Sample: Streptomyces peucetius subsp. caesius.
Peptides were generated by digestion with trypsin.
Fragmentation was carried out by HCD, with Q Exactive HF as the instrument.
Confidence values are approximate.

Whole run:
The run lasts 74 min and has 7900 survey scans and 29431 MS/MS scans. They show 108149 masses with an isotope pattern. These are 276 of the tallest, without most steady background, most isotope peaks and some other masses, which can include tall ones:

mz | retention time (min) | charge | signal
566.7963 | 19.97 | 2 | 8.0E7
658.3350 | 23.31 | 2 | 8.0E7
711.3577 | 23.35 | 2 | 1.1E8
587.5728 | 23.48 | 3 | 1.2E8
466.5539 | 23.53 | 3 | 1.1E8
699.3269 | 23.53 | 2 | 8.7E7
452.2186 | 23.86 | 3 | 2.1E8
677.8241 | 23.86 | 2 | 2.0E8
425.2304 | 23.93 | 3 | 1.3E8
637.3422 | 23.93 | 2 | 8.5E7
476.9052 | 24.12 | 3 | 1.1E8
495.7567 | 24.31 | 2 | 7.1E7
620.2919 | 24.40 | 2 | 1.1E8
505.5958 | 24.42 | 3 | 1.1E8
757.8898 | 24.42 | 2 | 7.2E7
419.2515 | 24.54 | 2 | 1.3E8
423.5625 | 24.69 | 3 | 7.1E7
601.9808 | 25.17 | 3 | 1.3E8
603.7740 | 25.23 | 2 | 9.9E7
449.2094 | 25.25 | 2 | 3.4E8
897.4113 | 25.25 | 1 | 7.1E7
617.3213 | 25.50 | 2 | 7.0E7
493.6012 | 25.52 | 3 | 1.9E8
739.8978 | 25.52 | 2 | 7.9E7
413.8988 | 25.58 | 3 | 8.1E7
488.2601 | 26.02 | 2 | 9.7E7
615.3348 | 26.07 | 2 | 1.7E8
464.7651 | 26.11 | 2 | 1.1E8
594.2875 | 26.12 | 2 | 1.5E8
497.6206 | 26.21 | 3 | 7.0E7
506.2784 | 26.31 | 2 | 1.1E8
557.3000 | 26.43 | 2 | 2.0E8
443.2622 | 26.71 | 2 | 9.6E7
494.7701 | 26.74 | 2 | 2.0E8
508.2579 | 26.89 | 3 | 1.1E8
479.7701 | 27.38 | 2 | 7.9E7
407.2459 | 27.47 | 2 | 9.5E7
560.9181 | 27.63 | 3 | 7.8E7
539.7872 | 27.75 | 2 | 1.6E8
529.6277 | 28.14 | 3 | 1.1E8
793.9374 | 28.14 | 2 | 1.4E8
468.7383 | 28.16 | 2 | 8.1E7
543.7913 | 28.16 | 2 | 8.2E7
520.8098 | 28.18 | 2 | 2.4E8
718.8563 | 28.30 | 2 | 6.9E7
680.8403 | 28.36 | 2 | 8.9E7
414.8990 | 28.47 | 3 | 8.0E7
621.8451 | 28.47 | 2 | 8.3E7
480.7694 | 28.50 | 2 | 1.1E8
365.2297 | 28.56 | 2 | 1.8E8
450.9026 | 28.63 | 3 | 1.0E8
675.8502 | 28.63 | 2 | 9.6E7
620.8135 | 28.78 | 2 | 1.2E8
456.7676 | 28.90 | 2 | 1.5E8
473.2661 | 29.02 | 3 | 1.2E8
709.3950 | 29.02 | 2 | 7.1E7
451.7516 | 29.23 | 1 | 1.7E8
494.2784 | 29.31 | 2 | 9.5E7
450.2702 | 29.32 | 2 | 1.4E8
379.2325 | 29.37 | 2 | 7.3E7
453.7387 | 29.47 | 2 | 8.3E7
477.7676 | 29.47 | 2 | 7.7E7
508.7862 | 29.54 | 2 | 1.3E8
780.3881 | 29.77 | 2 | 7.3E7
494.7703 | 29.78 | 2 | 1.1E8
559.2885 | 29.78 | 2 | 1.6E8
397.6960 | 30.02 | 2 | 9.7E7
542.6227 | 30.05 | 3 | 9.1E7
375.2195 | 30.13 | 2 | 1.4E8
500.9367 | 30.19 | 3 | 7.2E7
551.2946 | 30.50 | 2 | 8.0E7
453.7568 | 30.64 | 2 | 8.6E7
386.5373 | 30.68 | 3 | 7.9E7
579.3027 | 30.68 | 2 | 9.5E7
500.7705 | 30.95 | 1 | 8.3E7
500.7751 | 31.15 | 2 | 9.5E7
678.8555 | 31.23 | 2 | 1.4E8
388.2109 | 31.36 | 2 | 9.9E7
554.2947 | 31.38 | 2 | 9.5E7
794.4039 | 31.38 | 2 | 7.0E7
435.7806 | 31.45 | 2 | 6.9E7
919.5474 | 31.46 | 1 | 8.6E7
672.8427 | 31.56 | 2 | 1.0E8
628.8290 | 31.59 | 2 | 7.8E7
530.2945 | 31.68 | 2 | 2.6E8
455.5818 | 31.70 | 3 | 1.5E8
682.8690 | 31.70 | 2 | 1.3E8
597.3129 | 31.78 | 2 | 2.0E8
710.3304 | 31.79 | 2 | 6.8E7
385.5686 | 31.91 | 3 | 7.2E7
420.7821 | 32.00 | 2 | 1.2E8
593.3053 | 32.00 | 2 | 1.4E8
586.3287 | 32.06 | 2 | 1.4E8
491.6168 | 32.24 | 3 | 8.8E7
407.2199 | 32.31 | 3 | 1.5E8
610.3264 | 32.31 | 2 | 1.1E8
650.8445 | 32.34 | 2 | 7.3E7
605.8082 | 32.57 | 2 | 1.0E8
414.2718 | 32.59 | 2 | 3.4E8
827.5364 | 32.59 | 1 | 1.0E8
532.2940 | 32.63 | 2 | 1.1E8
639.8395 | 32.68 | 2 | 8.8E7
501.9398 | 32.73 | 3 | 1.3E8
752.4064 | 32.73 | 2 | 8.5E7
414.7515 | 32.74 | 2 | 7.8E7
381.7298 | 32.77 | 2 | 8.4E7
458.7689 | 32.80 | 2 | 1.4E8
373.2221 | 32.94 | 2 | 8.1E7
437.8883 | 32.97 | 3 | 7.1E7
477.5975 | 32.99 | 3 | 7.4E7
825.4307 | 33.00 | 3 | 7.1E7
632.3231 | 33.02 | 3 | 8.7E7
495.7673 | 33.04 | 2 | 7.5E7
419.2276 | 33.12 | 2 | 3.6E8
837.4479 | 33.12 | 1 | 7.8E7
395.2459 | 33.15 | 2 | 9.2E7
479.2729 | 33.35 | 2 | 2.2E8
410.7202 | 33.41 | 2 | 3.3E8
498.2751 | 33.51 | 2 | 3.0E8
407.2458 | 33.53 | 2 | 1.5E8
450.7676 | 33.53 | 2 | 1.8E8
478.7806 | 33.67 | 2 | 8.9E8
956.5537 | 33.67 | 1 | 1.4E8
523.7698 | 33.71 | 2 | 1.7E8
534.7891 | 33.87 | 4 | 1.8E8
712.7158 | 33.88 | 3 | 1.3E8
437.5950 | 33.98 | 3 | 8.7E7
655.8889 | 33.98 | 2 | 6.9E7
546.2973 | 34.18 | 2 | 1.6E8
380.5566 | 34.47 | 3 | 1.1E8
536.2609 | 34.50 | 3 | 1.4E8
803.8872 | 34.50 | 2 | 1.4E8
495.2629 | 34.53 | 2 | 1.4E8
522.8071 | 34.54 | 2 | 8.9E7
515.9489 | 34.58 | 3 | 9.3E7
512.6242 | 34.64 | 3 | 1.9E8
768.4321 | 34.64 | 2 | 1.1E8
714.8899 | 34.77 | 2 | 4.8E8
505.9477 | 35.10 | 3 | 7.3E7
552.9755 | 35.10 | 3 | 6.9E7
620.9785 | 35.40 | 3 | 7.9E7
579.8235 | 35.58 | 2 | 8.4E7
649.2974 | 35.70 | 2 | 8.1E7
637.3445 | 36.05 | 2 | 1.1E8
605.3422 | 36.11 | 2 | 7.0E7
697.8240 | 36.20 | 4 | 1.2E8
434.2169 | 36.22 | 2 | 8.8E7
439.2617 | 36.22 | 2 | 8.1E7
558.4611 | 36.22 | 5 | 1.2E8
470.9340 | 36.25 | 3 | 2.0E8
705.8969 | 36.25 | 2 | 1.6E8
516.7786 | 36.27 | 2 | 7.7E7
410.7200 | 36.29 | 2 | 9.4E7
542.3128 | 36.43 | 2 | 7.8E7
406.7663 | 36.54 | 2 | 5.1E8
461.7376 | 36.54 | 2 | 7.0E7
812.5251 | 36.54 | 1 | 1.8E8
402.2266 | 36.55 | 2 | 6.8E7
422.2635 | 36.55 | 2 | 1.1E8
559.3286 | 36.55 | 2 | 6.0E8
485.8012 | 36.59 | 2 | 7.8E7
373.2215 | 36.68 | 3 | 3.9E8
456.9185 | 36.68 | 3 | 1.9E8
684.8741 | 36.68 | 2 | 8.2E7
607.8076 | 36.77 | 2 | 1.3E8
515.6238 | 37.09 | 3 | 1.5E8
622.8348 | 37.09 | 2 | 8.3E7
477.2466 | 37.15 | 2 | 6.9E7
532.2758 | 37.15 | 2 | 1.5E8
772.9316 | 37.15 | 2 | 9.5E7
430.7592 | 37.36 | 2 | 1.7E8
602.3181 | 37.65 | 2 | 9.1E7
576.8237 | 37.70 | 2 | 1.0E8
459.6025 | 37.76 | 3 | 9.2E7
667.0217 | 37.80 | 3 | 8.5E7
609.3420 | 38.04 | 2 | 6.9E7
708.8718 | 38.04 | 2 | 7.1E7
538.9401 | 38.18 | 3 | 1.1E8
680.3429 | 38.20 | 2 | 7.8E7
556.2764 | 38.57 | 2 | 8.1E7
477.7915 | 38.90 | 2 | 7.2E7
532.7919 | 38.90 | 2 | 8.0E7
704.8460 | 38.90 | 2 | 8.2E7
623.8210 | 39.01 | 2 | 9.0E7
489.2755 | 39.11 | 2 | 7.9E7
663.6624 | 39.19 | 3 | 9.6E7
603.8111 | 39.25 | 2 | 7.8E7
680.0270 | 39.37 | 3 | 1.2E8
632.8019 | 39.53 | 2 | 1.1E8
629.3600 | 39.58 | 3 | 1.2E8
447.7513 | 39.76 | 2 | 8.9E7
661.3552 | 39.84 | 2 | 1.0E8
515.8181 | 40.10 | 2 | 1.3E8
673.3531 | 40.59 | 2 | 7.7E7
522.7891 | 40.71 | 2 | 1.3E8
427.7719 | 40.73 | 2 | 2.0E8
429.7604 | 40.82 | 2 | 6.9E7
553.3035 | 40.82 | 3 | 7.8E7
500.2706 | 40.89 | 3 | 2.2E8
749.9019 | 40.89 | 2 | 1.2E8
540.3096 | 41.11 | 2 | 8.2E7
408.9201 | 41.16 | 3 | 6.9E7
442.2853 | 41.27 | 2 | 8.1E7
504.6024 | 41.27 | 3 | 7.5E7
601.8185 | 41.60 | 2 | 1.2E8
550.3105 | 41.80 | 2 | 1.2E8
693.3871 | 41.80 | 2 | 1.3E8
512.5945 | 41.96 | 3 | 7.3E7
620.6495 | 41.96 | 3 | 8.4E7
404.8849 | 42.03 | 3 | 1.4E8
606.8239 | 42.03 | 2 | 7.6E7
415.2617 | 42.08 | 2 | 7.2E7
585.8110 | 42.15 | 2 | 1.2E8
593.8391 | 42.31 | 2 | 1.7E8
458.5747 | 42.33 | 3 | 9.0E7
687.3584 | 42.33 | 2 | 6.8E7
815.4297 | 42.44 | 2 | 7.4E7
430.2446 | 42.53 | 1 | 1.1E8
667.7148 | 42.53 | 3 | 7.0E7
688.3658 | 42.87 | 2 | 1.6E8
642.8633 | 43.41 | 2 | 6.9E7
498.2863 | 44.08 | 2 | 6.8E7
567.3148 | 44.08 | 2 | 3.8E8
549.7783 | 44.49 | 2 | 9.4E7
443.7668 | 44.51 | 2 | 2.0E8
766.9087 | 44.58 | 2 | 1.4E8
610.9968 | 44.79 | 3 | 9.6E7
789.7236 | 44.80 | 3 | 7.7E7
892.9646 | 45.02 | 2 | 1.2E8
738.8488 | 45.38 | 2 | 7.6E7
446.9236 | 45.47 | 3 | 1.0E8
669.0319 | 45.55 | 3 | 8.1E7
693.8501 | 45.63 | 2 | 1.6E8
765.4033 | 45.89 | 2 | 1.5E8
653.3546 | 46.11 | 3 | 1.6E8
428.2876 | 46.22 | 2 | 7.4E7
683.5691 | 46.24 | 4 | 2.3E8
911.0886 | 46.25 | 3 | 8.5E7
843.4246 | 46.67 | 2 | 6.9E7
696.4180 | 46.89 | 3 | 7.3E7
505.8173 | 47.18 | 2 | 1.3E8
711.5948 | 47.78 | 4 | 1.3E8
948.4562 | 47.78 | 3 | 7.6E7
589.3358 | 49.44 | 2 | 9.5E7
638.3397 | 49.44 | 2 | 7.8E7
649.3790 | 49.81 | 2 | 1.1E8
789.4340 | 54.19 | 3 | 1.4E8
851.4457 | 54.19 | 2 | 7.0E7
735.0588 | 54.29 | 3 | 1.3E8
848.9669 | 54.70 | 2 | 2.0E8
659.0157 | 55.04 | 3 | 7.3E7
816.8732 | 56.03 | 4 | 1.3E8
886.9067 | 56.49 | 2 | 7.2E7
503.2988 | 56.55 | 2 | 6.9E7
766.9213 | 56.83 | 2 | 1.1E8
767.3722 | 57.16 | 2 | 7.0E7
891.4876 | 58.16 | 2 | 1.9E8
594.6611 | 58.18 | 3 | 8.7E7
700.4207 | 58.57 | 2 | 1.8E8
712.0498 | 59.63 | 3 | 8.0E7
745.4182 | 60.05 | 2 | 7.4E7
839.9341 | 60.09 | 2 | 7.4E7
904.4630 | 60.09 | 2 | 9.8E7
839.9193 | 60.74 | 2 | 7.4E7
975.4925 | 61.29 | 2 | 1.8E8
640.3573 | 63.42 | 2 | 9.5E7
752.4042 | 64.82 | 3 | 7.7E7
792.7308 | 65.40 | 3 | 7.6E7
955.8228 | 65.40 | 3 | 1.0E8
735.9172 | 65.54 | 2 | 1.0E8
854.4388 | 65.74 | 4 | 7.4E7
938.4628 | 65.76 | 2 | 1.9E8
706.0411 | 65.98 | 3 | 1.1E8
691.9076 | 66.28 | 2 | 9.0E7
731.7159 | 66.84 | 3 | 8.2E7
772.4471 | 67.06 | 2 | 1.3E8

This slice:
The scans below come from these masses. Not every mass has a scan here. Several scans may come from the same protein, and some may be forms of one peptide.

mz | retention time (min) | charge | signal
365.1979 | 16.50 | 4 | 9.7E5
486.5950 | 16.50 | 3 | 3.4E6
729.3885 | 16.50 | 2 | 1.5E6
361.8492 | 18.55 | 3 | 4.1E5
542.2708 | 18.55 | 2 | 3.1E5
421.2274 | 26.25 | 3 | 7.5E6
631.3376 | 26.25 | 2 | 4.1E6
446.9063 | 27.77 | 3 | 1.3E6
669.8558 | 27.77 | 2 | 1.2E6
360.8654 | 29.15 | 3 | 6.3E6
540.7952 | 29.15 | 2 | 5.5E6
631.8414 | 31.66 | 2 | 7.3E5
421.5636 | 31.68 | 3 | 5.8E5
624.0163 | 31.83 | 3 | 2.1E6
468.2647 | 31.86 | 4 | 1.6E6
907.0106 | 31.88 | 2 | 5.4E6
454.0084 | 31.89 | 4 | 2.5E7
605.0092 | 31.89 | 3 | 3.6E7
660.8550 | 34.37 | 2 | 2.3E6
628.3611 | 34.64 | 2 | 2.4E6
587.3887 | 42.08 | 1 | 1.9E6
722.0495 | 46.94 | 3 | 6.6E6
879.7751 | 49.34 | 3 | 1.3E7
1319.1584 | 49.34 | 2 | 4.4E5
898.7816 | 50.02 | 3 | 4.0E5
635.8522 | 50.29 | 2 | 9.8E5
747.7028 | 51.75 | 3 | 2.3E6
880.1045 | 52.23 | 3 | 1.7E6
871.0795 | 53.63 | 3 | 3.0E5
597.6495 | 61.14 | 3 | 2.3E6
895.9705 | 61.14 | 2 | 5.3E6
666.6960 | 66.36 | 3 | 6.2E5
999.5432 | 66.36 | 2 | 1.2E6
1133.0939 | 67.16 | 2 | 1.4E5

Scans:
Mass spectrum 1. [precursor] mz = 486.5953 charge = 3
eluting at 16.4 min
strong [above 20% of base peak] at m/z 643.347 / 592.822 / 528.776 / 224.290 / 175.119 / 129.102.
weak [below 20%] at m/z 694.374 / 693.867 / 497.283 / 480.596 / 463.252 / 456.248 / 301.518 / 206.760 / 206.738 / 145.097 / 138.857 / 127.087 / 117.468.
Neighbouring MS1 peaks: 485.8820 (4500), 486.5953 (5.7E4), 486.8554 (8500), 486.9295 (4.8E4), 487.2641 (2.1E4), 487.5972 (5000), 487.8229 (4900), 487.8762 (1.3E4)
Peak annotations: 175.119 is y1 | 528.776 is y8 2+ | 592.822 is y9 2+ | 643.347 is y10 2+ | 693.867 is y11 2+ | 145.097 is a2 | 480.596 is p-H2O 3+ | 456.248 is TKPE internal | 694.374 is y11 2+ isotope
Top hit: ATTKPEREEQLR (90%)

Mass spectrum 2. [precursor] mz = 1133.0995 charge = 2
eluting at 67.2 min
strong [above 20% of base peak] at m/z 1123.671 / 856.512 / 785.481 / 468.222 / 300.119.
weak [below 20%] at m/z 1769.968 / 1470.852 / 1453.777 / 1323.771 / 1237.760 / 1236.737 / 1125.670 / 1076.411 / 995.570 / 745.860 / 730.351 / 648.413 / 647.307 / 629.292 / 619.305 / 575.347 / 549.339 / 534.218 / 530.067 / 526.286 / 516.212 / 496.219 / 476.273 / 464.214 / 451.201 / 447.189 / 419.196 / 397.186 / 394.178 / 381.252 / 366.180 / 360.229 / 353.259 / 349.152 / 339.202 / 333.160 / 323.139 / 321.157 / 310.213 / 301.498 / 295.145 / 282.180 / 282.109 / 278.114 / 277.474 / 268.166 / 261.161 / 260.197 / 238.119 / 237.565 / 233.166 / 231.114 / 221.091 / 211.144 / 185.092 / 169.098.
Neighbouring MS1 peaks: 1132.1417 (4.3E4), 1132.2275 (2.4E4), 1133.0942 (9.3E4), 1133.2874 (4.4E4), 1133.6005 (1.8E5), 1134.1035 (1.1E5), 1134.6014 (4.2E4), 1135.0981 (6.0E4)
Peak annotations: 260.197 is y2 | 476.273 is y4 | 575.347 is y5 | 785.481 is y7 | 856.512 is y8 | 1123.671 is y11 | 1236.737 is y12 | 1323.771 is y13 | 1470.852 is y14 | 1769.968 is y17 | 349.152 is b4 | 496.219 is b5 | 321.157 is a4 | 468.222 is a5 | 268.166 is PAV internal | 278.114 is GYG internal | 282.109 is PSD-H2O internal | 282.180 is LPA internal | 300.119 is PSD internal | 310.213 is PLV internal | 339.202 is PAVA internal | 381.252 is LPAV internal | 447.189 is FPSD internal | 526.286 is PLVSE internal | 534.218 is PSDFS internal | 549.339 is PAVAPL internal | 647.307 is PSDFSL internal
Top hit: AGYGFPSDFSLPAVAPLVSELK (99%)

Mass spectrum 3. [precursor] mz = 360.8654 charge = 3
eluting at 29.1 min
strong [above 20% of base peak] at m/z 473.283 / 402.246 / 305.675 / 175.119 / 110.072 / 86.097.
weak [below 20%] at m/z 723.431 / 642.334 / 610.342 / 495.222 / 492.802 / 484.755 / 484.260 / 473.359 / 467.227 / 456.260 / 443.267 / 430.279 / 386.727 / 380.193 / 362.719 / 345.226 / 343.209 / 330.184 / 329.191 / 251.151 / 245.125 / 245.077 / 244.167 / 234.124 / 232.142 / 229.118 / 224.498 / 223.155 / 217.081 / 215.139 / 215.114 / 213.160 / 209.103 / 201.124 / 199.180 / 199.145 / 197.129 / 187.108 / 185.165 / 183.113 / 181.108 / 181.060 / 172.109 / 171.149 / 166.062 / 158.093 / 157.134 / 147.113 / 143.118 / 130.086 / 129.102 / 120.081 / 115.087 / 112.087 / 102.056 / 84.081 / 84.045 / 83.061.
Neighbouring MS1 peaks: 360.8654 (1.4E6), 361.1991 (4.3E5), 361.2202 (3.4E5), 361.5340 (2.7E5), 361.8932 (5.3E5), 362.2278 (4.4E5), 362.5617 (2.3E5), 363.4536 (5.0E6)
Peak annotations: 175.119 is y1 | 232.142 is y2 | 345.226 is y3 | 402.246 is y4 | 473.283 is y5 | 610.342 is y6 | 305.675 is y6 2+ | 723.431 is y7 | 484.260 is y9 2+ | 229.118 is b2 | 158.093 is y1-NH3 | 215.114 is y2-NH3 | 456.260 is y5-NH3 | 201.124 is a2 | 181.108 is HA-CO internal | 209.103 is HA internal | 217.081 is DE-CO internal | 223.155 is LH-CO internal | 245.077 is DE internal | 251.151 is LH internal | 380.193 is ELH internal | 495.222 is DELH internal | 84.045 is imm E-H2O | 86.097 is imm L/I | 102.056 is imm E | 110.072 is imm H | 112.087 is imm R-NH3
Top hit: IDELHAGLGR (99%)

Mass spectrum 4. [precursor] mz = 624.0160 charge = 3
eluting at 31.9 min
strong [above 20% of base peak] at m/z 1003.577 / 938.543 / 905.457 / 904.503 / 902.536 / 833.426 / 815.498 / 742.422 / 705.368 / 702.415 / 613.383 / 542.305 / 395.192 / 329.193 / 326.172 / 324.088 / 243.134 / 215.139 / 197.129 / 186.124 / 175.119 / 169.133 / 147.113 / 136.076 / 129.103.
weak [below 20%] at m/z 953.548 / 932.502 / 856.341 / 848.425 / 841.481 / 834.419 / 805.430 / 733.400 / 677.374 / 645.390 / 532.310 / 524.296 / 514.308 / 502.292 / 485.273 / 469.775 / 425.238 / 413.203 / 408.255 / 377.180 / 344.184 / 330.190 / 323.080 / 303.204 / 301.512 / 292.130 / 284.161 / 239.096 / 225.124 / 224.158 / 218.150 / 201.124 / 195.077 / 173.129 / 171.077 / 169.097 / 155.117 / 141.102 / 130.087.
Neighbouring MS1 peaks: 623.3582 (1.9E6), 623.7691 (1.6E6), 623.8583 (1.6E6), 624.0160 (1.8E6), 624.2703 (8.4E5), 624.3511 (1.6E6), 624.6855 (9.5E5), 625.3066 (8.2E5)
Peak annotations: 175.119 is y1 | 329.193 is y3 | 514.308 is y4 | 613.383 is y5 | 742.422 is y6 | 841.481 is y7 | 938.543 is y8 | 469.775 is y8 2+ | 542.305 is b6 | 705.368 is b7 | 833.426 is b8 | 932.502 is b9 | 524.296 is b6-H2O | 344.184 is b7-H2O 2+ | 677.374 is a7 | 805.430 is a8 | 904.503 is a9 | 326.172 is PVE internal | 425.238 is VPVE internal | 136.076 is imm Y
Top hit: RVGGATYQVPVEVK[Carbamidomethyl]PGR (75%); or something unlisted (25%)

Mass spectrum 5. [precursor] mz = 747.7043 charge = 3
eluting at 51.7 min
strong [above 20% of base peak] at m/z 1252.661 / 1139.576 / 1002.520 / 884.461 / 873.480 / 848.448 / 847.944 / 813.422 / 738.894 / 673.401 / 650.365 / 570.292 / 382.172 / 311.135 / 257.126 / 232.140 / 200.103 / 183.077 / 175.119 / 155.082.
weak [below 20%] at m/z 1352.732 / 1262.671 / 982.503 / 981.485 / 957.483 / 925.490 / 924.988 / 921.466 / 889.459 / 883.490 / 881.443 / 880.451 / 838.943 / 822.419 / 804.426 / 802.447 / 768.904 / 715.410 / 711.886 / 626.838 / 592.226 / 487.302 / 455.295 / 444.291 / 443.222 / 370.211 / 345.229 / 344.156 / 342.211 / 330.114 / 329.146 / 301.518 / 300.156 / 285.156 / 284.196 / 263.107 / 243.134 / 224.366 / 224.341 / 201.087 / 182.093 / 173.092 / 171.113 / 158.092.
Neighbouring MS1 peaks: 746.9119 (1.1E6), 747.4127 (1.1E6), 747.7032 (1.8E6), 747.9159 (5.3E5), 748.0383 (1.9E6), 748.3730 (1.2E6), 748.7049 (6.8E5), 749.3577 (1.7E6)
Peak annotations: 175.119 is y1 | 232.140 is y2 | 345.229 is y3 | 444.291 is y4 | 673.401 is y6 | 802.447 is y7 | 873.480 is y8 | 1002.520 is y9 | 1139.576 is y10 | 570.292 is y10 2+ | 1252.661 is y11 | 626.838 is y11 2+ | 711.886 is y13 2+ | 768.904 is y14 2+ | 804.426 is y15 2+ | 847.944 is y16 2+ | 201.087 is b2 | 329.146 is b3 | 158.092 is y1-NH3 | 838.943 is y16-H2O 2+ | 183.077 is b2-H2O | 311.135 is b3-H2O | 173.092 is a2 | 171.113 is AV internal | 200.103 is AQ internal | 257.126 is ANA internal | 284.196 is AVL internal | 285.156 is NAV internal | 344.156 is SANA internal | 848.448 is y16 2+ isotope
Top hit: EAQSMSANAVLHEAETQVLGR (99%)

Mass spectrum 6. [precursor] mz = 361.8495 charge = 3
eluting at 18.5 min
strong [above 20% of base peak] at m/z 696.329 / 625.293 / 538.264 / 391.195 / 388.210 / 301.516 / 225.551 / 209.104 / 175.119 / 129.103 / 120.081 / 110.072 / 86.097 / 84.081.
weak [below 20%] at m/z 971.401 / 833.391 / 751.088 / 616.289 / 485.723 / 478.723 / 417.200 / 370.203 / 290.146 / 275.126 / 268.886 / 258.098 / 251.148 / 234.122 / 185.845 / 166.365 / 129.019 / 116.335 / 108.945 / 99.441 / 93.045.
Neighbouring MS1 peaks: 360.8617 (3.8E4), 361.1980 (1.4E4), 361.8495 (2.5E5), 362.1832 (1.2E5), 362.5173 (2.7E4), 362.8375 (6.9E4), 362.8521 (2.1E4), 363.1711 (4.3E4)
Peak annotations: 175.119 is y1 | 290.146 is y2 | 391.195 is y3 | 538.264 is y4 | 625.293 is y5 | 696.329 is y6 | 833.391 is y7 | 417.200 is y7 2+ | 485.723 is y8 2+ | 251.148 is b2 | 388.210 is b3 | 370.203 is b3-H2O | 209.104 is HA internal | 275.126 is HH internal | 86.097 is imm L/I | 110.072 is imm H | 120.081 is imm F
Top hit: LHHASFTDR (99%)
Protein: NAD kinase (nadK, A0ABY6I672)

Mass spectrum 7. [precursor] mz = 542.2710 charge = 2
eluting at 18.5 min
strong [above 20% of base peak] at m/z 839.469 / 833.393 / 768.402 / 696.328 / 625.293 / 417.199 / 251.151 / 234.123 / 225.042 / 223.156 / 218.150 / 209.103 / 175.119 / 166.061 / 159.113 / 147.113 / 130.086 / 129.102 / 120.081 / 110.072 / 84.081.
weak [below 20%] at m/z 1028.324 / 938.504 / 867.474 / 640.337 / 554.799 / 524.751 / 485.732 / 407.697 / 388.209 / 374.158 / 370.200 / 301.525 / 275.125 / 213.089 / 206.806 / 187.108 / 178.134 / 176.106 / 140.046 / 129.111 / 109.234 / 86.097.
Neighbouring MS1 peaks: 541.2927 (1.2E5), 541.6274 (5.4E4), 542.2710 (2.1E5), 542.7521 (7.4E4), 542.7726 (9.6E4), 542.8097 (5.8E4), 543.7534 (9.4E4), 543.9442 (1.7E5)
The same neutral mass as scan 6, at another charge and at about the same time. Recurring here: that scan's b2, b3, y1, y5, y6, y7, y7 2+ and y8 2+.
Peak annotations: 175.119 is y1 | 625.293 is y5 | 696.328 is y6 | 833.393 is y7 | 417.199 is y7 2+ | 485.732 is y8 2+ | 251.151 is b2 | 388.209 is b3 | 370.200 is b3-H2O | 223.156 is a2 | 209.103 is HA internal | 275.125 is HH internal | 86.097 is imm L/I | 110.072 is imm H | 120.081 is imm F
Top hit: LHHASFTDR (99%)
Protein: NAD kinase (nadK, A0ABY6I672)

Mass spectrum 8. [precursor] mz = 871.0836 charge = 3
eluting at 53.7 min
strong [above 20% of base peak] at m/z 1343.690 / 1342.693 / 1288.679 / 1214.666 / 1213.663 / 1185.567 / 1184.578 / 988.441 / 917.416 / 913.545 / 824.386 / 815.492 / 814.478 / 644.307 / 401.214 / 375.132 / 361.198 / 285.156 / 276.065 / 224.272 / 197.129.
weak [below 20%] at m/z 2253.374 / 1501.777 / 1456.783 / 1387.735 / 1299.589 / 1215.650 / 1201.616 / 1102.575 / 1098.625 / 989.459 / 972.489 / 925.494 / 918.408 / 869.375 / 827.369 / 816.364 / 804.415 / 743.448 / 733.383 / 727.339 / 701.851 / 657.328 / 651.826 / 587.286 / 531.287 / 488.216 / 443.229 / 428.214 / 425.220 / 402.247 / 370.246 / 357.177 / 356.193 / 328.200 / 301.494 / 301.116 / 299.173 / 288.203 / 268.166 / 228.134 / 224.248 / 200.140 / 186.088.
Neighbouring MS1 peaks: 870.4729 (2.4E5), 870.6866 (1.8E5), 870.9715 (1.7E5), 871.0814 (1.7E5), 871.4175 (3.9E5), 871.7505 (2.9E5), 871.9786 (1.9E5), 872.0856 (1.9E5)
Peak annotations: 361.198 is y2 | 644.307 is y5 | 816.364 is y7 | 917.416 is y8 | 988.441 is y9 | 1299.589 is y12 | 276.065 is b2 | 375.132 is b3 | 488.216 is b4 | 587.286 is b5 | 1184.578 is b12 | 869.375 is b8-NH3 | 186.088 is AGG internal | 268.166 is PVA internal | 299.173 is GGAL internal | 357.177 is LGAD internal
Top hit: C[Carbamidomethyl]DVLVNNAGGALGADPVATGDPADWR (90%)
Protein: SDR family oxidoreductase (OGH68_20920, A0ABY6ICU7)

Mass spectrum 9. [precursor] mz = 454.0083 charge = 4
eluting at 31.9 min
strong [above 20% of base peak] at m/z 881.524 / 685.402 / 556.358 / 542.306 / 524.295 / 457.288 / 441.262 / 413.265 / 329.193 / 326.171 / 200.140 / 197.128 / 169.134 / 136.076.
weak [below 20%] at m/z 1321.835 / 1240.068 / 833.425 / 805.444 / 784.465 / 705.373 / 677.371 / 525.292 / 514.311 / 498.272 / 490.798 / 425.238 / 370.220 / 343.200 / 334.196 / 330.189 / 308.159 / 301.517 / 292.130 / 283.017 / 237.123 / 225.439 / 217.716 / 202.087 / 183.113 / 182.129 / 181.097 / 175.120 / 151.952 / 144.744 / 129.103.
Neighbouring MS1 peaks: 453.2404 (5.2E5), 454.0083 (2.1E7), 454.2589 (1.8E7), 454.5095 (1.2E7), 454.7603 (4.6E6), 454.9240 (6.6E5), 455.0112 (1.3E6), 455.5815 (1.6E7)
Peak annotations: 175.120 is y1 | 329.193 is y3 | 457.288 is y4 | 556.358 is y5 | 685.402 is y6 | 343.200 is y6 2+ | 784.465 is y7 | 881.524 is y8 | 490.798 is y9 2+ | 370.220 is b4 | 441.262 is b5 | 542.306 is b6 | 705.373 is b7 | 833.425 is b8 | 334.196 is y6-H2O 2+ | 524.295 is b6-H2O | 413.265 is a5 | 514.311 is a6 | 677.371 is a7 | 169.134 is VP-CO internal | 197.128 is VP internal | 292.130 is YQ internal | 308.159 is PVE-H2O internal | 326.171 is PVE internal | 425.238 is VPVE internal | 136.076 is imm Y
Top hit: RVGGATYQVPVEVKPGR (99%)

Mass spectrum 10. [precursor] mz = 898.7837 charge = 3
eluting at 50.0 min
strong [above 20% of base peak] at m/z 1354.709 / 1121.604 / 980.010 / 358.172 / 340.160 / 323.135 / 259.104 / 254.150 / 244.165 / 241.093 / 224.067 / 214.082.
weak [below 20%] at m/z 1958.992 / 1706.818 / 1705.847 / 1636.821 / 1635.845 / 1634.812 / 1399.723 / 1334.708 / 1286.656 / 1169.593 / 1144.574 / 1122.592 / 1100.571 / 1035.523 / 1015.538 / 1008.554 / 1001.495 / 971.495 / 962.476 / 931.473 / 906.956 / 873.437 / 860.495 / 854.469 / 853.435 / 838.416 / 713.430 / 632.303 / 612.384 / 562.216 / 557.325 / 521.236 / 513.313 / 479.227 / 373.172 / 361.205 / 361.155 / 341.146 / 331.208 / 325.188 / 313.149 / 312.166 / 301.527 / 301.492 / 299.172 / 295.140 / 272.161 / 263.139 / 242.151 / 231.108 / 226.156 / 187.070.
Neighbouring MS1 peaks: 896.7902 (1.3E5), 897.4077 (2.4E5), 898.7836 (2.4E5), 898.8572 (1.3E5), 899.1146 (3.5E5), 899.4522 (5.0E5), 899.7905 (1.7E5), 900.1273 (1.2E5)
Peak annotations: 361.205 is y3 | 557.325 is y5 | 713.430 is y6 | 860.495 is y7 | 1121.604 is y9 | 1334.708 is y11 | 1634.812 is y14 | 1705.847 is y15 | 853.435 is y15 2+ | 931.473 is y17 2+ | 1958.992 is y18 | 980.010 is y18 2+ | 259.104 is b2 | 358.172 is b3 | 521.236 is b4 | 971.495 is y18-NH3 2+ | 1035.523 is y19-NH3 2+ | 241.093 is b2-H2O | 340.160 is b3-H2O | 341.146 is b3-NH3 | 231.108 is a2 | 254.150 is PGV internal | 263.139 is VY internal | 295.140 is FF internal | 313.149 is SQP internal
Top hit: [Carbamidomethyl]-NSVYSQPGVAGNENVNFFRPVVDK (75%); or something unlisted (25%)

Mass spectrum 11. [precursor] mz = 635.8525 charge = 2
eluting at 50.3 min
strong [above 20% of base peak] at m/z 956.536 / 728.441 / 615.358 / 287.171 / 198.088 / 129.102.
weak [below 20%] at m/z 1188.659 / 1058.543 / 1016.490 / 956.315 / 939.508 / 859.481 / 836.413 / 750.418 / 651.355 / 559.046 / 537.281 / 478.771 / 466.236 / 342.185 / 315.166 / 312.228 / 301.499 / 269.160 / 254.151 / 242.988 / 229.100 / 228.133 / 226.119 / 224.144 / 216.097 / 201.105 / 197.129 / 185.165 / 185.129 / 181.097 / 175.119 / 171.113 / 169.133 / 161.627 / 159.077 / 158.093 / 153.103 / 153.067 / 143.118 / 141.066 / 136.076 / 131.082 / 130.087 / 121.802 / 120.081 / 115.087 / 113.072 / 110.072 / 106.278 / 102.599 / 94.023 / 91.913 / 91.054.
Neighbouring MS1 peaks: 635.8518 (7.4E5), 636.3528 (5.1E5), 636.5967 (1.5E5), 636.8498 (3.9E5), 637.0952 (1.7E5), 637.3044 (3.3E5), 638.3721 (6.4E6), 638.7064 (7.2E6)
Peak annotations: 175.119 is y1 | 615.358 is y6 | 728.441 is y7 | 859.481 is y8 | 956.536 is y9 | 478.771 is y9 2+ | 159.077 is b2 | 216.097 is b3 | 315.166 is b4 | 158.093 is y1-NH3 | 939.508 is y9-NH3 | 141.066 is b2-H2O | 198.088 is b3-H2O | 131.082 is a2 | 287.171 is a4 | 143.118 is LG-CO internal | 169.133 is VP-CO internal | 171.113 is LG internal | 197.129 is VP internal | 201.105 is PM-CO internal | 228.133 is NL internal | 229.100 is PM internal | 254.151 is GVP internal | 342.185 is PML internal
Top hit: ASGVPMLGVNLGR (99%)
Protein: NAD kinase (nadK, A0ABY6I672)

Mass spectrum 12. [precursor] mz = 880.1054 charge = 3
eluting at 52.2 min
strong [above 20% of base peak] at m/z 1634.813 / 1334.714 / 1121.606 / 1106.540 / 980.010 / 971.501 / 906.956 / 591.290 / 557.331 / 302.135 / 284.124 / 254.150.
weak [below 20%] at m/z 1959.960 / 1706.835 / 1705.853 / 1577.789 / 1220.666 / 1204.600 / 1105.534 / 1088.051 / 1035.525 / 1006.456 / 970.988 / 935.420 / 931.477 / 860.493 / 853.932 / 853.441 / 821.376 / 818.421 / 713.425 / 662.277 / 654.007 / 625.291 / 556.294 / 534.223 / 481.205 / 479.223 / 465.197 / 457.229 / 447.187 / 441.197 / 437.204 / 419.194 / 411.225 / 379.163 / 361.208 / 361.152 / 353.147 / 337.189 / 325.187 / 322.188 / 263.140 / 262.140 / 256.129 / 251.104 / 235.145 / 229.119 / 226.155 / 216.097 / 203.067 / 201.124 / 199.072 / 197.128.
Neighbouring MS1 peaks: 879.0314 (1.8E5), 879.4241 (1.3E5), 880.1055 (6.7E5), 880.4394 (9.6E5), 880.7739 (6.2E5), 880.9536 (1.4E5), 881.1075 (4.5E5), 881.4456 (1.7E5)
Peak annotations: 262.140 is y2 | 361.208 is y3 | 557.331 is y5 | 713.425 is y6 | 860.493 is y7 | 1121.606 is y9 | 1220.666 is y10 | 1334.714 is y11 | 1577.789 is y13 | 1634.813 is y14 | 1705.853 is y15 | 853.441 is y15 2+ | 931.477 is y17 2+ | 980.010 is y18 2+ | 203.067 is b2 | 302.135 is b3 | 465.197 is b4 | 970.988 is y18-H2O 2+ | 971.501 is y18-NH3 2+ | 1035.525 is y19-NH3 2+ | 284.124 is b3-H2O | 447.187 is b4-H2O | 534.223 is b5-H2O | 662.277 is b6-H2O | 437.204 is a4 | 197.128 is PV internal | 216.097 is SQ internal | 235.145 is VY-CO internal | 251.104 is YS internal | 254.150 is PGV internal | 263.140 is VY internal | 325.187 is PGVA internal | 361.152 is YSQ-H2O internal | 379.163 is YSQ internal | 411.225 is PVVD internal
Top hit: N[Deamidated]SVYSQPGVAGNENVNFFRPVVDK (98%)

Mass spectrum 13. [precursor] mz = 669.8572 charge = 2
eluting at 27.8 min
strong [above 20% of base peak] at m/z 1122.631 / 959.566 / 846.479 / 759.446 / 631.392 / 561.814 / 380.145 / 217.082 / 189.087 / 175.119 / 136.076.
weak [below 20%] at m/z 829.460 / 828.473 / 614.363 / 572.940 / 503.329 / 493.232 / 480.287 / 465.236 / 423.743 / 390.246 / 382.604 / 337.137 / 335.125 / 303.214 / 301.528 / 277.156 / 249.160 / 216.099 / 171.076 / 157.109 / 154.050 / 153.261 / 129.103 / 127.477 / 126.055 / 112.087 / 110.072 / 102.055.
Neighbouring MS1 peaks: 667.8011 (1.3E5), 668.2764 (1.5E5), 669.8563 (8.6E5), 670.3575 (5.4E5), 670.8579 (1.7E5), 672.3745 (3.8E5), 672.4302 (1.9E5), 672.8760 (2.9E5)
Peak annotations: 175.119 is y1 | 303.214 is y2 | 390.246 is y3 | 503.329 is y4 | 631.392 is y5 | 759.446 is y6 | 846.479 is y7 | 423.743 is y7 2+ | 959.566 is y8 | 480.287 is y8 2+ | 1122.631 is y9 | 561.814 is y9 2+ | 217.082 is b2 | 380.145 is b3 | 493.232 is b4 | 157.109 is y1-H2O | 614.363 is y5-NH3 | 828.473 is y7-H2O | 829.460 is y7-NH3 | 189.087 is a2 | 465.236 is a4 | 216.099 is SQ internal | 249.160 is YL-CO internal | 277.156 is YL internal | 102.055 is imm E | 112.087 is imm R-NH3 | 136.076 is imm Y
Top hit: SEYLSQQLSKR (99%)

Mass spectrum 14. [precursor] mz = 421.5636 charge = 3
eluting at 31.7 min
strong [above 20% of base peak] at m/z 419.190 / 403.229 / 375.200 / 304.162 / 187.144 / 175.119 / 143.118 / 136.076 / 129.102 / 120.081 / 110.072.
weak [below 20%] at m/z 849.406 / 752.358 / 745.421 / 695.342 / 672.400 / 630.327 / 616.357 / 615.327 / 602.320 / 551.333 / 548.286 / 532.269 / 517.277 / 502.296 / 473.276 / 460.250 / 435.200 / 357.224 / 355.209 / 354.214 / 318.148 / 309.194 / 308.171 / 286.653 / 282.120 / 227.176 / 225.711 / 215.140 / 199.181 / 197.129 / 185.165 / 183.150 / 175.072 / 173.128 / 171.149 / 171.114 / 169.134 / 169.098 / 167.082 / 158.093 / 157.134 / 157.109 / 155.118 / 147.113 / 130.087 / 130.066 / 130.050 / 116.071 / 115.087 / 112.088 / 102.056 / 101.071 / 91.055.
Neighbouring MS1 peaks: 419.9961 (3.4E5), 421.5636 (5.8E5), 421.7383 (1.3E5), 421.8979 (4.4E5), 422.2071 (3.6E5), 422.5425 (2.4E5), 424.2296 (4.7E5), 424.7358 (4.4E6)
Peak annotations: 175.119 is y1 | 304.162 is y2 | 419.190 is y3 | 532.269 is y4 | 695.342 is y5 | 752.358 is y6 | 849.406 is y7 | 215.140 is b2 | 157.109 is y1-H2O | 158.093 is y1-NH3 | 197.129 is b2-H2O | 187.144 is a2 | 169.098 is AP internal | 318.148 is PGY internal | 354.214 is KAPG internal | 102.056 is imm E | 112.088 is imm R-NH3 | 136.076 is imm Y
Top hit: TLKAPGYLDER (99%)

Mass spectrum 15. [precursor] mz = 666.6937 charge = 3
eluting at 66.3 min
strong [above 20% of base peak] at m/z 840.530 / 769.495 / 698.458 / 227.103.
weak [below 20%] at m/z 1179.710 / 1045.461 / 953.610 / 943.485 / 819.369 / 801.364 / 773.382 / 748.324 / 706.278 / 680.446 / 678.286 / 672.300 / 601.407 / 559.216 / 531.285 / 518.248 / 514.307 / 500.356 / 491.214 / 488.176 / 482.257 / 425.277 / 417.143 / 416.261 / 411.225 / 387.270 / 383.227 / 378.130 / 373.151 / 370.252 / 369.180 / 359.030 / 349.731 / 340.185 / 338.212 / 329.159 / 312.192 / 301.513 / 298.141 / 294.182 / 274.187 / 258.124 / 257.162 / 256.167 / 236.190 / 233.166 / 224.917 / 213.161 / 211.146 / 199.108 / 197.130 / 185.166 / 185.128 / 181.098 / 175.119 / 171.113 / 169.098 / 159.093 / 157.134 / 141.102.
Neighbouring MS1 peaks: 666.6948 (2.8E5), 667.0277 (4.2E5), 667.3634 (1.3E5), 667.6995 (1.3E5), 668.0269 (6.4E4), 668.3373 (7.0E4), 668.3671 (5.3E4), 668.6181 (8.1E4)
Peak annotations: 175.119 is y1 | 274.187 is y2 | 387.270 is y3 | 500.356 is y4 | 601.407 is y5 | 698.458 is y6 | 349.731 is y6 2+ | 769.495 is y7 | 840.530 is y8 | 953.610 is y9 | 1179.710 is y11 | 491.214 is b4 | 748.324 is b6 | 819.369 is b7 | 1045.461 is b9 | 257.162 is y2-NH3 | 680.446 is y6-H2O | 801.364 is b7-H2O | 233.166 is a2 | 141.102 is AP-CO internal | 157.134 is IA-CO internal | 169.098 is AP internal | 171.113 is PT-CO internal | 181.098 is PT-H2O internal | 185.128 is IA internal | 185.166 is LV-CO internal | 199.108 is PT internal | 213.161 is LV internal | 227.103 is PE internal | 256.167 is IAA internal | 258.124 is WA internal | 294.182 is PTL-H2O internal | 298.141 is APE internal | 312.192 is PTL internal | 329.159 is WAA internal | 340.185 is PEI internal | 369.180 is AAPE internal | 373.151 is DWA internal | 378.130 is FDD internal | 383.227 is APTL internal | 411.225 is APEI internal | 417.143 is DDW internal | 425.277 is PTLL internal | 482.257 is PEIAA internal | 488.176 is DDWA internal | 159.093 is imm W
Top hit: LFDDWAAPEIAAPTLLVR (99%)

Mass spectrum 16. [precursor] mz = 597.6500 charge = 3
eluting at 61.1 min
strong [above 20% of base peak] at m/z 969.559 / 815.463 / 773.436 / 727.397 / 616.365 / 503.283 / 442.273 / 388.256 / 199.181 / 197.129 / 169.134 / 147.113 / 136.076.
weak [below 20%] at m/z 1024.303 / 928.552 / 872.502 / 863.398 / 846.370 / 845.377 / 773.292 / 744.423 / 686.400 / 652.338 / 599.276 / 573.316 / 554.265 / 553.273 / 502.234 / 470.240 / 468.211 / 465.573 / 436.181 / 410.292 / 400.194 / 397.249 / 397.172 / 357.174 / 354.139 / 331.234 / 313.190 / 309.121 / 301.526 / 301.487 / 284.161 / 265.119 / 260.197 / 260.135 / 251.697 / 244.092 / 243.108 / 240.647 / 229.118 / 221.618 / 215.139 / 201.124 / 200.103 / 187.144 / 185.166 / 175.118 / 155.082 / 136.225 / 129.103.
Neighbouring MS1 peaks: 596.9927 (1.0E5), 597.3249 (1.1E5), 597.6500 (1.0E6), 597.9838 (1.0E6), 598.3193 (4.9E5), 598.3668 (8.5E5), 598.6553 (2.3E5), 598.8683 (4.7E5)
Peak annotations: 147.113 is y1 | 260.197 is y2 | 331.234 is y3 | 388.256 is y4 | 503.283 is y5 | 616.365 is y6 | 744.423 is y7 | 815.463 is y8 | 928.552 is y9 | 243.108 is b3 | 470.240 is b5 | 599.276 is b6 | 863.398 is b8 | 129.103 is y1-H2O | 727.397 is y7-NH3 | 652.338 is y12-H2O 2+ | 354.139 is b4-NH3 | 845.377 is b8-H2O | 846.370 is b8-NH3 | 244.092 is DGA internal | 313.190 is LAQ internal | 357.174 is QVE internal | 136.076 is imm Y
Top hit: AGNQVEYTLAQLDGALK (99%)
Likely co-fragmented peptide: LIPVSLMPLGR, 2+, precursor 598.37. Ions: 175.118 is y1 | 573.316 is y5 | 686.400 is y6 | 773.436 is y7 | 872.502 is y8 | 969.559 is y9

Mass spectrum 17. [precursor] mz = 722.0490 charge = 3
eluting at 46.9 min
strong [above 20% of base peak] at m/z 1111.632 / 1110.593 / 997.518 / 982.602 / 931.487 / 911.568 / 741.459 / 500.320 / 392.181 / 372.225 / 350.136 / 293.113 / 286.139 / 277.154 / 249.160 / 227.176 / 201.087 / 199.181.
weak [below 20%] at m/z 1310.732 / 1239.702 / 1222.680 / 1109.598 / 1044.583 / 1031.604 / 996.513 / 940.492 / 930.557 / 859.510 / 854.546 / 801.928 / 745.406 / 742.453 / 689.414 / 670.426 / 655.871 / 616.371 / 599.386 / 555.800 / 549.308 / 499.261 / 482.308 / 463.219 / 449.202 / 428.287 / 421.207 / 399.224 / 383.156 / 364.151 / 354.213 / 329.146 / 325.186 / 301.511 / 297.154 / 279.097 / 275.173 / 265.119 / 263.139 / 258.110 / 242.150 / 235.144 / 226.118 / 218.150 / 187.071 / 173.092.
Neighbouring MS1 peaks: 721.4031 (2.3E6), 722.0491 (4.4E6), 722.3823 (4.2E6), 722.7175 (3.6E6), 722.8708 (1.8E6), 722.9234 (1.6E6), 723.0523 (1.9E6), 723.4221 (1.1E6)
Peak annotations: 218.150 is y2 | 275.173 is y3 | 372.225 is y4 | 500.320 is y5 | 599.386 is y6 | 670.426 is y7 | 741.459 is y8 | 854.546 is y9 | 911.568 is y10 | 982.602 is y11 | 1111.632 is y12 | 1239.702 is y13 | 1310.732 is y14 | 655.871 is y14 2+ | 801.928 is y16 2+ | 277.154 is b2 | 392.181 is b3 | 463.219 is b4 | 354.213 is y4-H2O | 242.150 is y5-NH3 2+ | 1222.680 is y13-NH3 | 249.160 is a2 | 173.092 is EA-CO internal | 187.071 is DA internal | 201.087 is EA internal | 226.118 is PGA internal | 235.144 is VY-CO internal | 258.110 is QE internal | 263.139 is VY internal | 265.119 is YE-CO internal | 279.097 is YD internal | 286.139 is DAV internal | 293.113 is YE internal | 329.146 is EAQ internal | 350.136 is YDA internal | 364.151 is YEA internal | 449.202 is YDAV internal
Top hit: IYDAVYEAQEAGIAAVKPGAK (99%)

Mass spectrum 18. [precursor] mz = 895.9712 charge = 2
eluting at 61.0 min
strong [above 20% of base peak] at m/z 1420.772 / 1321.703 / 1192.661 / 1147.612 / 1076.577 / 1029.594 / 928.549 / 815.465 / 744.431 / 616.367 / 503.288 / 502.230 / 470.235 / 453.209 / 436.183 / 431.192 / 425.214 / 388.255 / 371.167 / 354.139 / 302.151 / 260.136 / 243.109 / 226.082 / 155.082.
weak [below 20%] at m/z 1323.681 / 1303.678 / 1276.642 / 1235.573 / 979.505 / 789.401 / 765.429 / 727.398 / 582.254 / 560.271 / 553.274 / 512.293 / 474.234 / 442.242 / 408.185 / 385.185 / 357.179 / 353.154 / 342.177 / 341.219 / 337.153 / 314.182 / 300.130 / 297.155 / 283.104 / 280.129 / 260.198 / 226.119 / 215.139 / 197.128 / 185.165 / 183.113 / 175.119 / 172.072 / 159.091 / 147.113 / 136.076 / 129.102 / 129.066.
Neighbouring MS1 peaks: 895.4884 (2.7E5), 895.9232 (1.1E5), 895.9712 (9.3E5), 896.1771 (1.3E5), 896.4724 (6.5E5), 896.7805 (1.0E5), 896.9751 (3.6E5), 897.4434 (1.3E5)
Same neutral mass as scan 16, at another charge and at about the same time. Recurring here: scan 16's y1, y2, y4, y5, y6, y7, y8 and y9.
Peak annotations: 147.113 is y1 | 260.198 is y2 | 388.255 is y4 | 503.288 is y5 | 616.367 is y6 | 744.431 is y7 | 815.465 is y8 | 928.549 is y9 | 1029.594 is y10 | 1192.661 is y11 | 1321.703 is y12 | 1420.772 is y13 | 129.066 is b2 | 243.109 is b3 | 371.167 is b4 | 470.235 is b5 | 129.102 is y1-H2O | 727.398 is y7-NH3 | 226.082 is b3-NH3 | 353.154 is b4-H2O | 354.139 is b4-NH3 | 453.209 is b5-NH3 | 582.254 is b6-NH3 | 442.242 is a5 | 172.072 is GN internal | 197.128 is TL-H2O internal | 215.139 is TL internal | 300.130 is GNQ internal | 342.177 is NQV internal | 357.179 is QVE internal | 136.076 is imm Y
Top hit: AGNQVEYTLAQLDGALK (99%)

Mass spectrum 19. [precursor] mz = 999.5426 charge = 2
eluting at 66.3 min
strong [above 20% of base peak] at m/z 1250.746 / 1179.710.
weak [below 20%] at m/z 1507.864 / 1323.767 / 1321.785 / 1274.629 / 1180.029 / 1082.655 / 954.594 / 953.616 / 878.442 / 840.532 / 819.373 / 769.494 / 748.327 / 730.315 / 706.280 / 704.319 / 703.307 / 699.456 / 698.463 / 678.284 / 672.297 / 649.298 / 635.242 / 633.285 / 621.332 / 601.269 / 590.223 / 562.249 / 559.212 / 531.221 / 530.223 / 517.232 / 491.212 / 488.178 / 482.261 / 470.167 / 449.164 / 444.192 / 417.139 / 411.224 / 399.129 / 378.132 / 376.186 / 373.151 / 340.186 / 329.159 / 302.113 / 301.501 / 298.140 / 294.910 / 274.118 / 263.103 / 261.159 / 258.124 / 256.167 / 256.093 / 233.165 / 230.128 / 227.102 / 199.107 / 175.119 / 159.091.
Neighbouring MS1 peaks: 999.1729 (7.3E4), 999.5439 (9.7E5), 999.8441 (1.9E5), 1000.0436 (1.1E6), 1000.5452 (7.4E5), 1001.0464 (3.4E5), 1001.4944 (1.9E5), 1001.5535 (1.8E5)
The same neutral mass as scan 15, at another charge and at about the same time. The peaks in common include that scan's b6, b7, y1, y6, y7, y8, y9 and y11.
Peak annotations: 175.119 is y1 | 698.463 is y6 | 769.494 is y7 | 840.532 is y8 | 953.616 is y9 | 1082.655 is y10 | 1179.710 is y11 | 1250.746 is y12 | 1321.785 is y13 | 1507.864 is y14 | 261.159 is b2 | 376.186 is b3 | 491.212 is b4 | 748.327 is b6 | 819.373 is b7 | 730.315 is b6-H2O | 233.165 is a2 | 199.107 is PT internal | 227.102 is PE internal | 230.128 is WA-CO internal | 256.167 is IAA internal | 258.124 is WA internal | 263.103 is FD internal | 274.118 is DW-CO internal | 298.140 is APE internal | 302.113 is DW internal | 329.159 is WAA internal | 340.186 is PEI internal | 373.151 is DWA internal | 378.132 is FDD internal | 411.224 is APEI internal | 417.139 is DDW internal | 444.192 is DWAA internal | 482.261 is PEIAA internal | 488.178 is DDWA internal | 159.091 is imm W
Top hit: LFDDWAAPEIAAPTLLVR (99%)

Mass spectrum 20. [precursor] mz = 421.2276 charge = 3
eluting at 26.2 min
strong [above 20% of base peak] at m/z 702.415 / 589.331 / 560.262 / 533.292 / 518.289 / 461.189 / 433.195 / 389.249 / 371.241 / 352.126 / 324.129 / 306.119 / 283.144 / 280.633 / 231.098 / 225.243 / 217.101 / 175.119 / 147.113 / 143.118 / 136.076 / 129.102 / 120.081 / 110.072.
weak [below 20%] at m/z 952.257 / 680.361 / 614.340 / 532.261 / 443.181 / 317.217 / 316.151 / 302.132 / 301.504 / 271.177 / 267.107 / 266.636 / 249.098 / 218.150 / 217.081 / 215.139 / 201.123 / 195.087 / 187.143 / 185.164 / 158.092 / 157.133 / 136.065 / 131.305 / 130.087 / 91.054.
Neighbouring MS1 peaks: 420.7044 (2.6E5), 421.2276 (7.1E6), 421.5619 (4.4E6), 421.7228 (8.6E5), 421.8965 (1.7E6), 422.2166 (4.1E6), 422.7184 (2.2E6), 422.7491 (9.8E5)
Peak annotations: 175.119 is y1 | 389.249 is y3 | 518.289 is y4 | 589.331 is y5 | 702.415 is y6 | 195.087 is b2 | 324.129 is b3 | 461.189 is b4 | 231.098 is b4 2+ | 560.262 is b5 | 280.633 is b5 2+ | 158.092 is y1-NH3 | 271.177 is y2-NH3 | 371.241 is y3-H2O | 306.119 is b3-H2O | 443.181 is b4-H2O | 433.195 is a4 | 532.261 is a5 | 187.143 is TL-CO internal | 215.139 is TL internal | 249.098 is EH-H2O internal | 267.107 is EH internal | 302.132 is AET internal | 110.072 is imm H
Top hit: HGEHVLAETLR (99%)
Protein: SDR family oxidoreductase (OGH68_20920, A0ABY6ICU7)

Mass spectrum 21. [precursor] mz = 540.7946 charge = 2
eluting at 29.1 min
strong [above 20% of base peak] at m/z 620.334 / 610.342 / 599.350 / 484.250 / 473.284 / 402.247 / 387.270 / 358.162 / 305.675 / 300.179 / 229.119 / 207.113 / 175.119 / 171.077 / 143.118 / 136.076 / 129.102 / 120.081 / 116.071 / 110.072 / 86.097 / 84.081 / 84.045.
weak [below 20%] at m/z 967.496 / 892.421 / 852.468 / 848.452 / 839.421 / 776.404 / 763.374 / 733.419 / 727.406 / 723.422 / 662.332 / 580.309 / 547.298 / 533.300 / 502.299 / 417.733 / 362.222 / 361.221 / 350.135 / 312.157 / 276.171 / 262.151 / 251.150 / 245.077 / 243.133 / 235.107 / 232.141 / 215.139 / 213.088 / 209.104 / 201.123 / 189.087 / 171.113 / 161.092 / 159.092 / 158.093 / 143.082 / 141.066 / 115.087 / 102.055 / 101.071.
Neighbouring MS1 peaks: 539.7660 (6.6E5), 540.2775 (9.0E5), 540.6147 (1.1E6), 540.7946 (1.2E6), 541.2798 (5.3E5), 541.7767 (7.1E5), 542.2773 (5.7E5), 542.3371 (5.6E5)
The same neutral mass as scan 3, in a different charge state and at about the same time. Recurring here: scan 3's y1, y2, y4, y5, y6, y6 2+, y7 and y9 2+.
Peak annotations: 175.119 is y1 | 232.141 is y2 | 402.247 is y4 | 473.284 is y5 | 610.342 is y6 | 305.675 is y6 2+ | 723.422 is y7 | 852.468 is y8 | 967.496 is y9 | 484.250 is y9 2+ | 229.119 is b2 | 358.162 is b3 | 158.093 is y1-NH3 | 417.733 is y8-H2O 2+ | 201.123 is a2 | 143.118 is GL-CO internal | 171.113 is GL internal | 209.104 is HA internal | 215.139 is EL-CO internal | 243.133 is EL internal | 245.077 is DE internal | 251.150 is LH internal | 84.045 is imm E-H2O | 86.097 is imm L/I | 102.055 is imm E | 110.072 is imm H
Top hit: IDELHAGLGR (99%)

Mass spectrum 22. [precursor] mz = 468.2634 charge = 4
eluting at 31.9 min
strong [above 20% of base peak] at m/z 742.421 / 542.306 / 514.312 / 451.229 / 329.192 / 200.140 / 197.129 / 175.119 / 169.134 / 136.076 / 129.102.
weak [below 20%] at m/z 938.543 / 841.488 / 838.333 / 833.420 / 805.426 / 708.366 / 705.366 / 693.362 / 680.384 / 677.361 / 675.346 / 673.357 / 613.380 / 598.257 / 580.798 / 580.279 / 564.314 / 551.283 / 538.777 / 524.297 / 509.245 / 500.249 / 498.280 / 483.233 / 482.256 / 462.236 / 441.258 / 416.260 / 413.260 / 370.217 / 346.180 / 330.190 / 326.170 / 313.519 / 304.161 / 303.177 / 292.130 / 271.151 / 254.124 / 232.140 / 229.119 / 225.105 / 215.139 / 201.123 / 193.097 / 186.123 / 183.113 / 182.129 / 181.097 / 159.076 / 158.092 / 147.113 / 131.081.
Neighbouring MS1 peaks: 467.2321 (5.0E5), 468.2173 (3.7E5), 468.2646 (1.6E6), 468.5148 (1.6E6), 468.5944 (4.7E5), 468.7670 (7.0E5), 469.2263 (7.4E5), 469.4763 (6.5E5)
Against scan 9, the neutral mass is about 57.02 Da heavier. Shared peaks include that scan's b4, b5, b6, b7, b8, y1 and y3. Shifted by that mass: scan 9's y4 to 514.312, y5 to 613.380, y6 to 742.421, y7 to 841.488, y8 to 938.543.
Peak annotations: 175.119 is y1 | 232.140 is y2 | 329.192 is y3 | 514.312 is y4 | 613.380 is y5 | 742.421 is y6 | 841.488 is y7 | 938.543 is y8 | 313.519 is y8 3+ | 370.217 is b4 | 441.258 is b5 | 542.306 is b6 | 705.366 is b7 | 833.420 is b8 | 158.092 is y1-NH3 | 524.297 is b6-H2O | 413.260 is a5 | 805.426 is a8 | 169.134 is VP-CO internal | 197.129 is VP internal | 201.123 is VE-CO internal | 229.119 is VE internal | 292.130 is YQ internal | 326.170 is PVE internal | 136.076 is imm Y
Top hit: RVGGATYQVPVEVK[Carbamidomethyl]PGR (90%)

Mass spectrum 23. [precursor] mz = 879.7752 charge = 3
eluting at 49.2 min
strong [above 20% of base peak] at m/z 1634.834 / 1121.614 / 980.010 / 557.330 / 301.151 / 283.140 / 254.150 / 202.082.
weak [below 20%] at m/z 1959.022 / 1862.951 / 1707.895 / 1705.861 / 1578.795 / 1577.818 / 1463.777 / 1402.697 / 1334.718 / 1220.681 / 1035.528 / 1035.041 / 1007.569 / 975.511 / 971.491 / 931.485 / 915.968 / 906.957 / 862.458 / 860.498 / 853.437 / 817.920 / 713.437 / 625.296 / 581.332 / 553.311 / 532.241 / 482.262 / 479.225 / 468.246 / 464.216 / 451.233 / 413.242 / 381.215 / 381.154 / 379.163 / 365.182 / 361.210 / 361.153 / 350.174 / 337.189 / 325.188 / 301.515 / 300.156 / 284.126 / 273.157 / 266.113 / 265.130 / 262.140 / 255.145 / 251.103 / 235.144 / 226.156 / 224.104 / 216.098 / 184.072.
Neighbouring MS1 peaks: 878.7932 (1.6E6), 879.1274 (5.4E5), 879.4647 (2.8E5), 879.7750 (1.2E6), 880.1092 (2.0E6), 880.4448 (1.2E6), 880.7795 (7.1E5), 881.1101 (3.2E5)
Relative to scan 12, the neutral mass is about 0.99 Da lighter. Shared peaks include that scan's y10, y11, y13, y14, y15, y15 2+, y17 2+ and y18 2+. Moved by the same mass: scan 12's b2 to 202.082, b3 to 301.151, b4 to 464.216.
Peak annotations: 262.140 is y2 | 361.210 is y3 | 557.330 is y5 | 713.437 is y6 | 860.498 is y7 | 1007.569 is y8 | 1121.614 is y9 | 1220.681 is y10 | 1334.718 is y11 | 1463.777 is y12 | 1577.818 is y13 | 1634.834 is y14 | 817.920 is y14 2+ | 1705.861 is y15 | 853.437 is y15 2+ | 931.485 is y17 2+ | 1959.022 is y18 | 980.010 is y18 2+ | 202.082 is b2 | 301.151 is b3 | 464.216 is b4 | 971.491 is y18-NH3 2+ | 1035.041 is y19-H2O 2+ | 1035.528 is y19-NH3 2+ | 184.072 is b2-H2O | 283.140 is b3-H2O | 284.126 is b3-NH3 | 273.157 is a3 | 216.098 is SQ internal | 251.103 is YS internal | 254.150 is PGV internal | 325.188 is PGVA internal | 350.174 is SVY internal | 361.153 is YSQ-H2O internal | 379.163 is YSQ internal
Top hit: NSVYSQPGVAGNENVNFFRPVVDK (99%)

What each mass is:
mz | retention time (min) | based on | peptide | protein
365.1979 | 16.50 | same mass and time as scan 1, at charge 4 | ATTKPEREEQLR | -
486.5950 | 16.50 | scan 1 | ATTKPEREEQLR | -
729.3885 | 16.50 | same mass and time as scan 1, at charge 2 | ATTKPEREEQLR | -
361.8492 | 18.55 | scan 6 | LHHASFTDR | nadK
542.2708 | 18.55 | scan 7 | LHHASFTDR | nadK
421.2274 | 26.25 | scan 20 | HGEHVLAETLR | SDR family oxidoreductase (A0ABY6ICU7)
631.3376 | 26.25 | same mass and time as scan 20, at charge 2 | HGEHVLAETLR | SDR family oxidoreductase (A0ABY6ICU7)
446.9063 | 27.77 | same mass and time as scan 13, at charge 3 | SEYLSQQLSKR | -
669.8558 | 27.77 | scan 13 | SEYLSQQLSKR | -
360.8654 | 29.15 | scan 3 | IDELHAGLGR | -
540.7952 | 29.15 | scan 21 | IDELHAGLGR | -
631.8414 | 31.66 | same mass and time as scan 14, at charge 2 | TLKAPGYLDER | -
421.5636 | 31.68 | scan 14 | TLKAPGYLDER | -
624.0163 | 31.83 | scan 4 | RVGGATYQVPVEVK[Carbamidomethyl]PGR (uncertain) | -
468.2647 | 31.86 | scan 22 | RVGGATYQVPVEVK[Carbamidomethyl]PGR | -
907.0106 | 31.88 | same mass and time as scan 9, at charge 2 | RVGGATYQVPVEVKPGR | -
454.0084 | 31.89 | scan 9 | RVGGATYQVPVEVKPGR | -
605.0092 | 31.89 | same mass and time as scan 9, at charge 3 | RVGGATYQVPVEVKPGR | -
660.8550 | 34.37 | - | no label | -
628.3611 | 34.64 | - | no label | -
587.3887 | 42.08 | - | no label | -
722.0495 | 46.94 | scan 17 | IYDAVYEAQEAGIAAVKPGAK | -
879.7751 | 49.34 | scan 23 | NSVYSQPGVAGNENVNFFRPVVDK | -
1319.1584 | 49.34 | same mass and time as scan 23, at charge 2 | NSVYSQPGVAGNENVNFFRPVVDK | -
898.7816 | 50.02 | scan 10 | [Carbamidomethyl]-NSVYSQPGVAGNENVNFFRPVVDK (uncertain) | -
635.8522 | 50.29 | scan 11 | ASGVPMLGVNLGR | nadK
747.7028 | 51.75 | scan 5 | EAQSMSANAVLHEAETQVLGR | -
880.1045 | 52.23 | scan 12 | N[Deamidated]SVYSQPGVAGNENVNFFRPVVDK | -
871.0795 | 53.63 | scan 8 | C[Carbamidomethyl]DVLVNNAGGALGADPVATGDPADWR | SDR family oxidoreductase (A0ABY6ICU7)
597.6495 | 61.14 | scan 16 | AGNQVEYTLAQLDGALK | -
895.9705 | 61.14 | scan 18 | AGNQVEYTLAQLDGALK | -
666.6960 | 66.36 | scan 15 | LFDDWAAPEIAAPTLLVR | -
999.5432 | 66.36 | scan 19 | LFDDWAAPEIAAPTLLVR | -
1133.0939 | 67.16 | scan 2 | AGYGFPSDFSLPAVAPLVSELK | -

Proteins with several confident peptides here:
- Scans 6, 7 and 11: 2 peptides of NAD kinase (nadK, A0ABY6I672). These scans cover residues 97-109 and 284-292 of its 309 residues.
- Scans 8 and 20: 2 peptides of SDR family oxidoreductase (OGH68_20920, A0ABY6ICU7). These scans cover residues 80-105 and 157-167 of its 254 residues.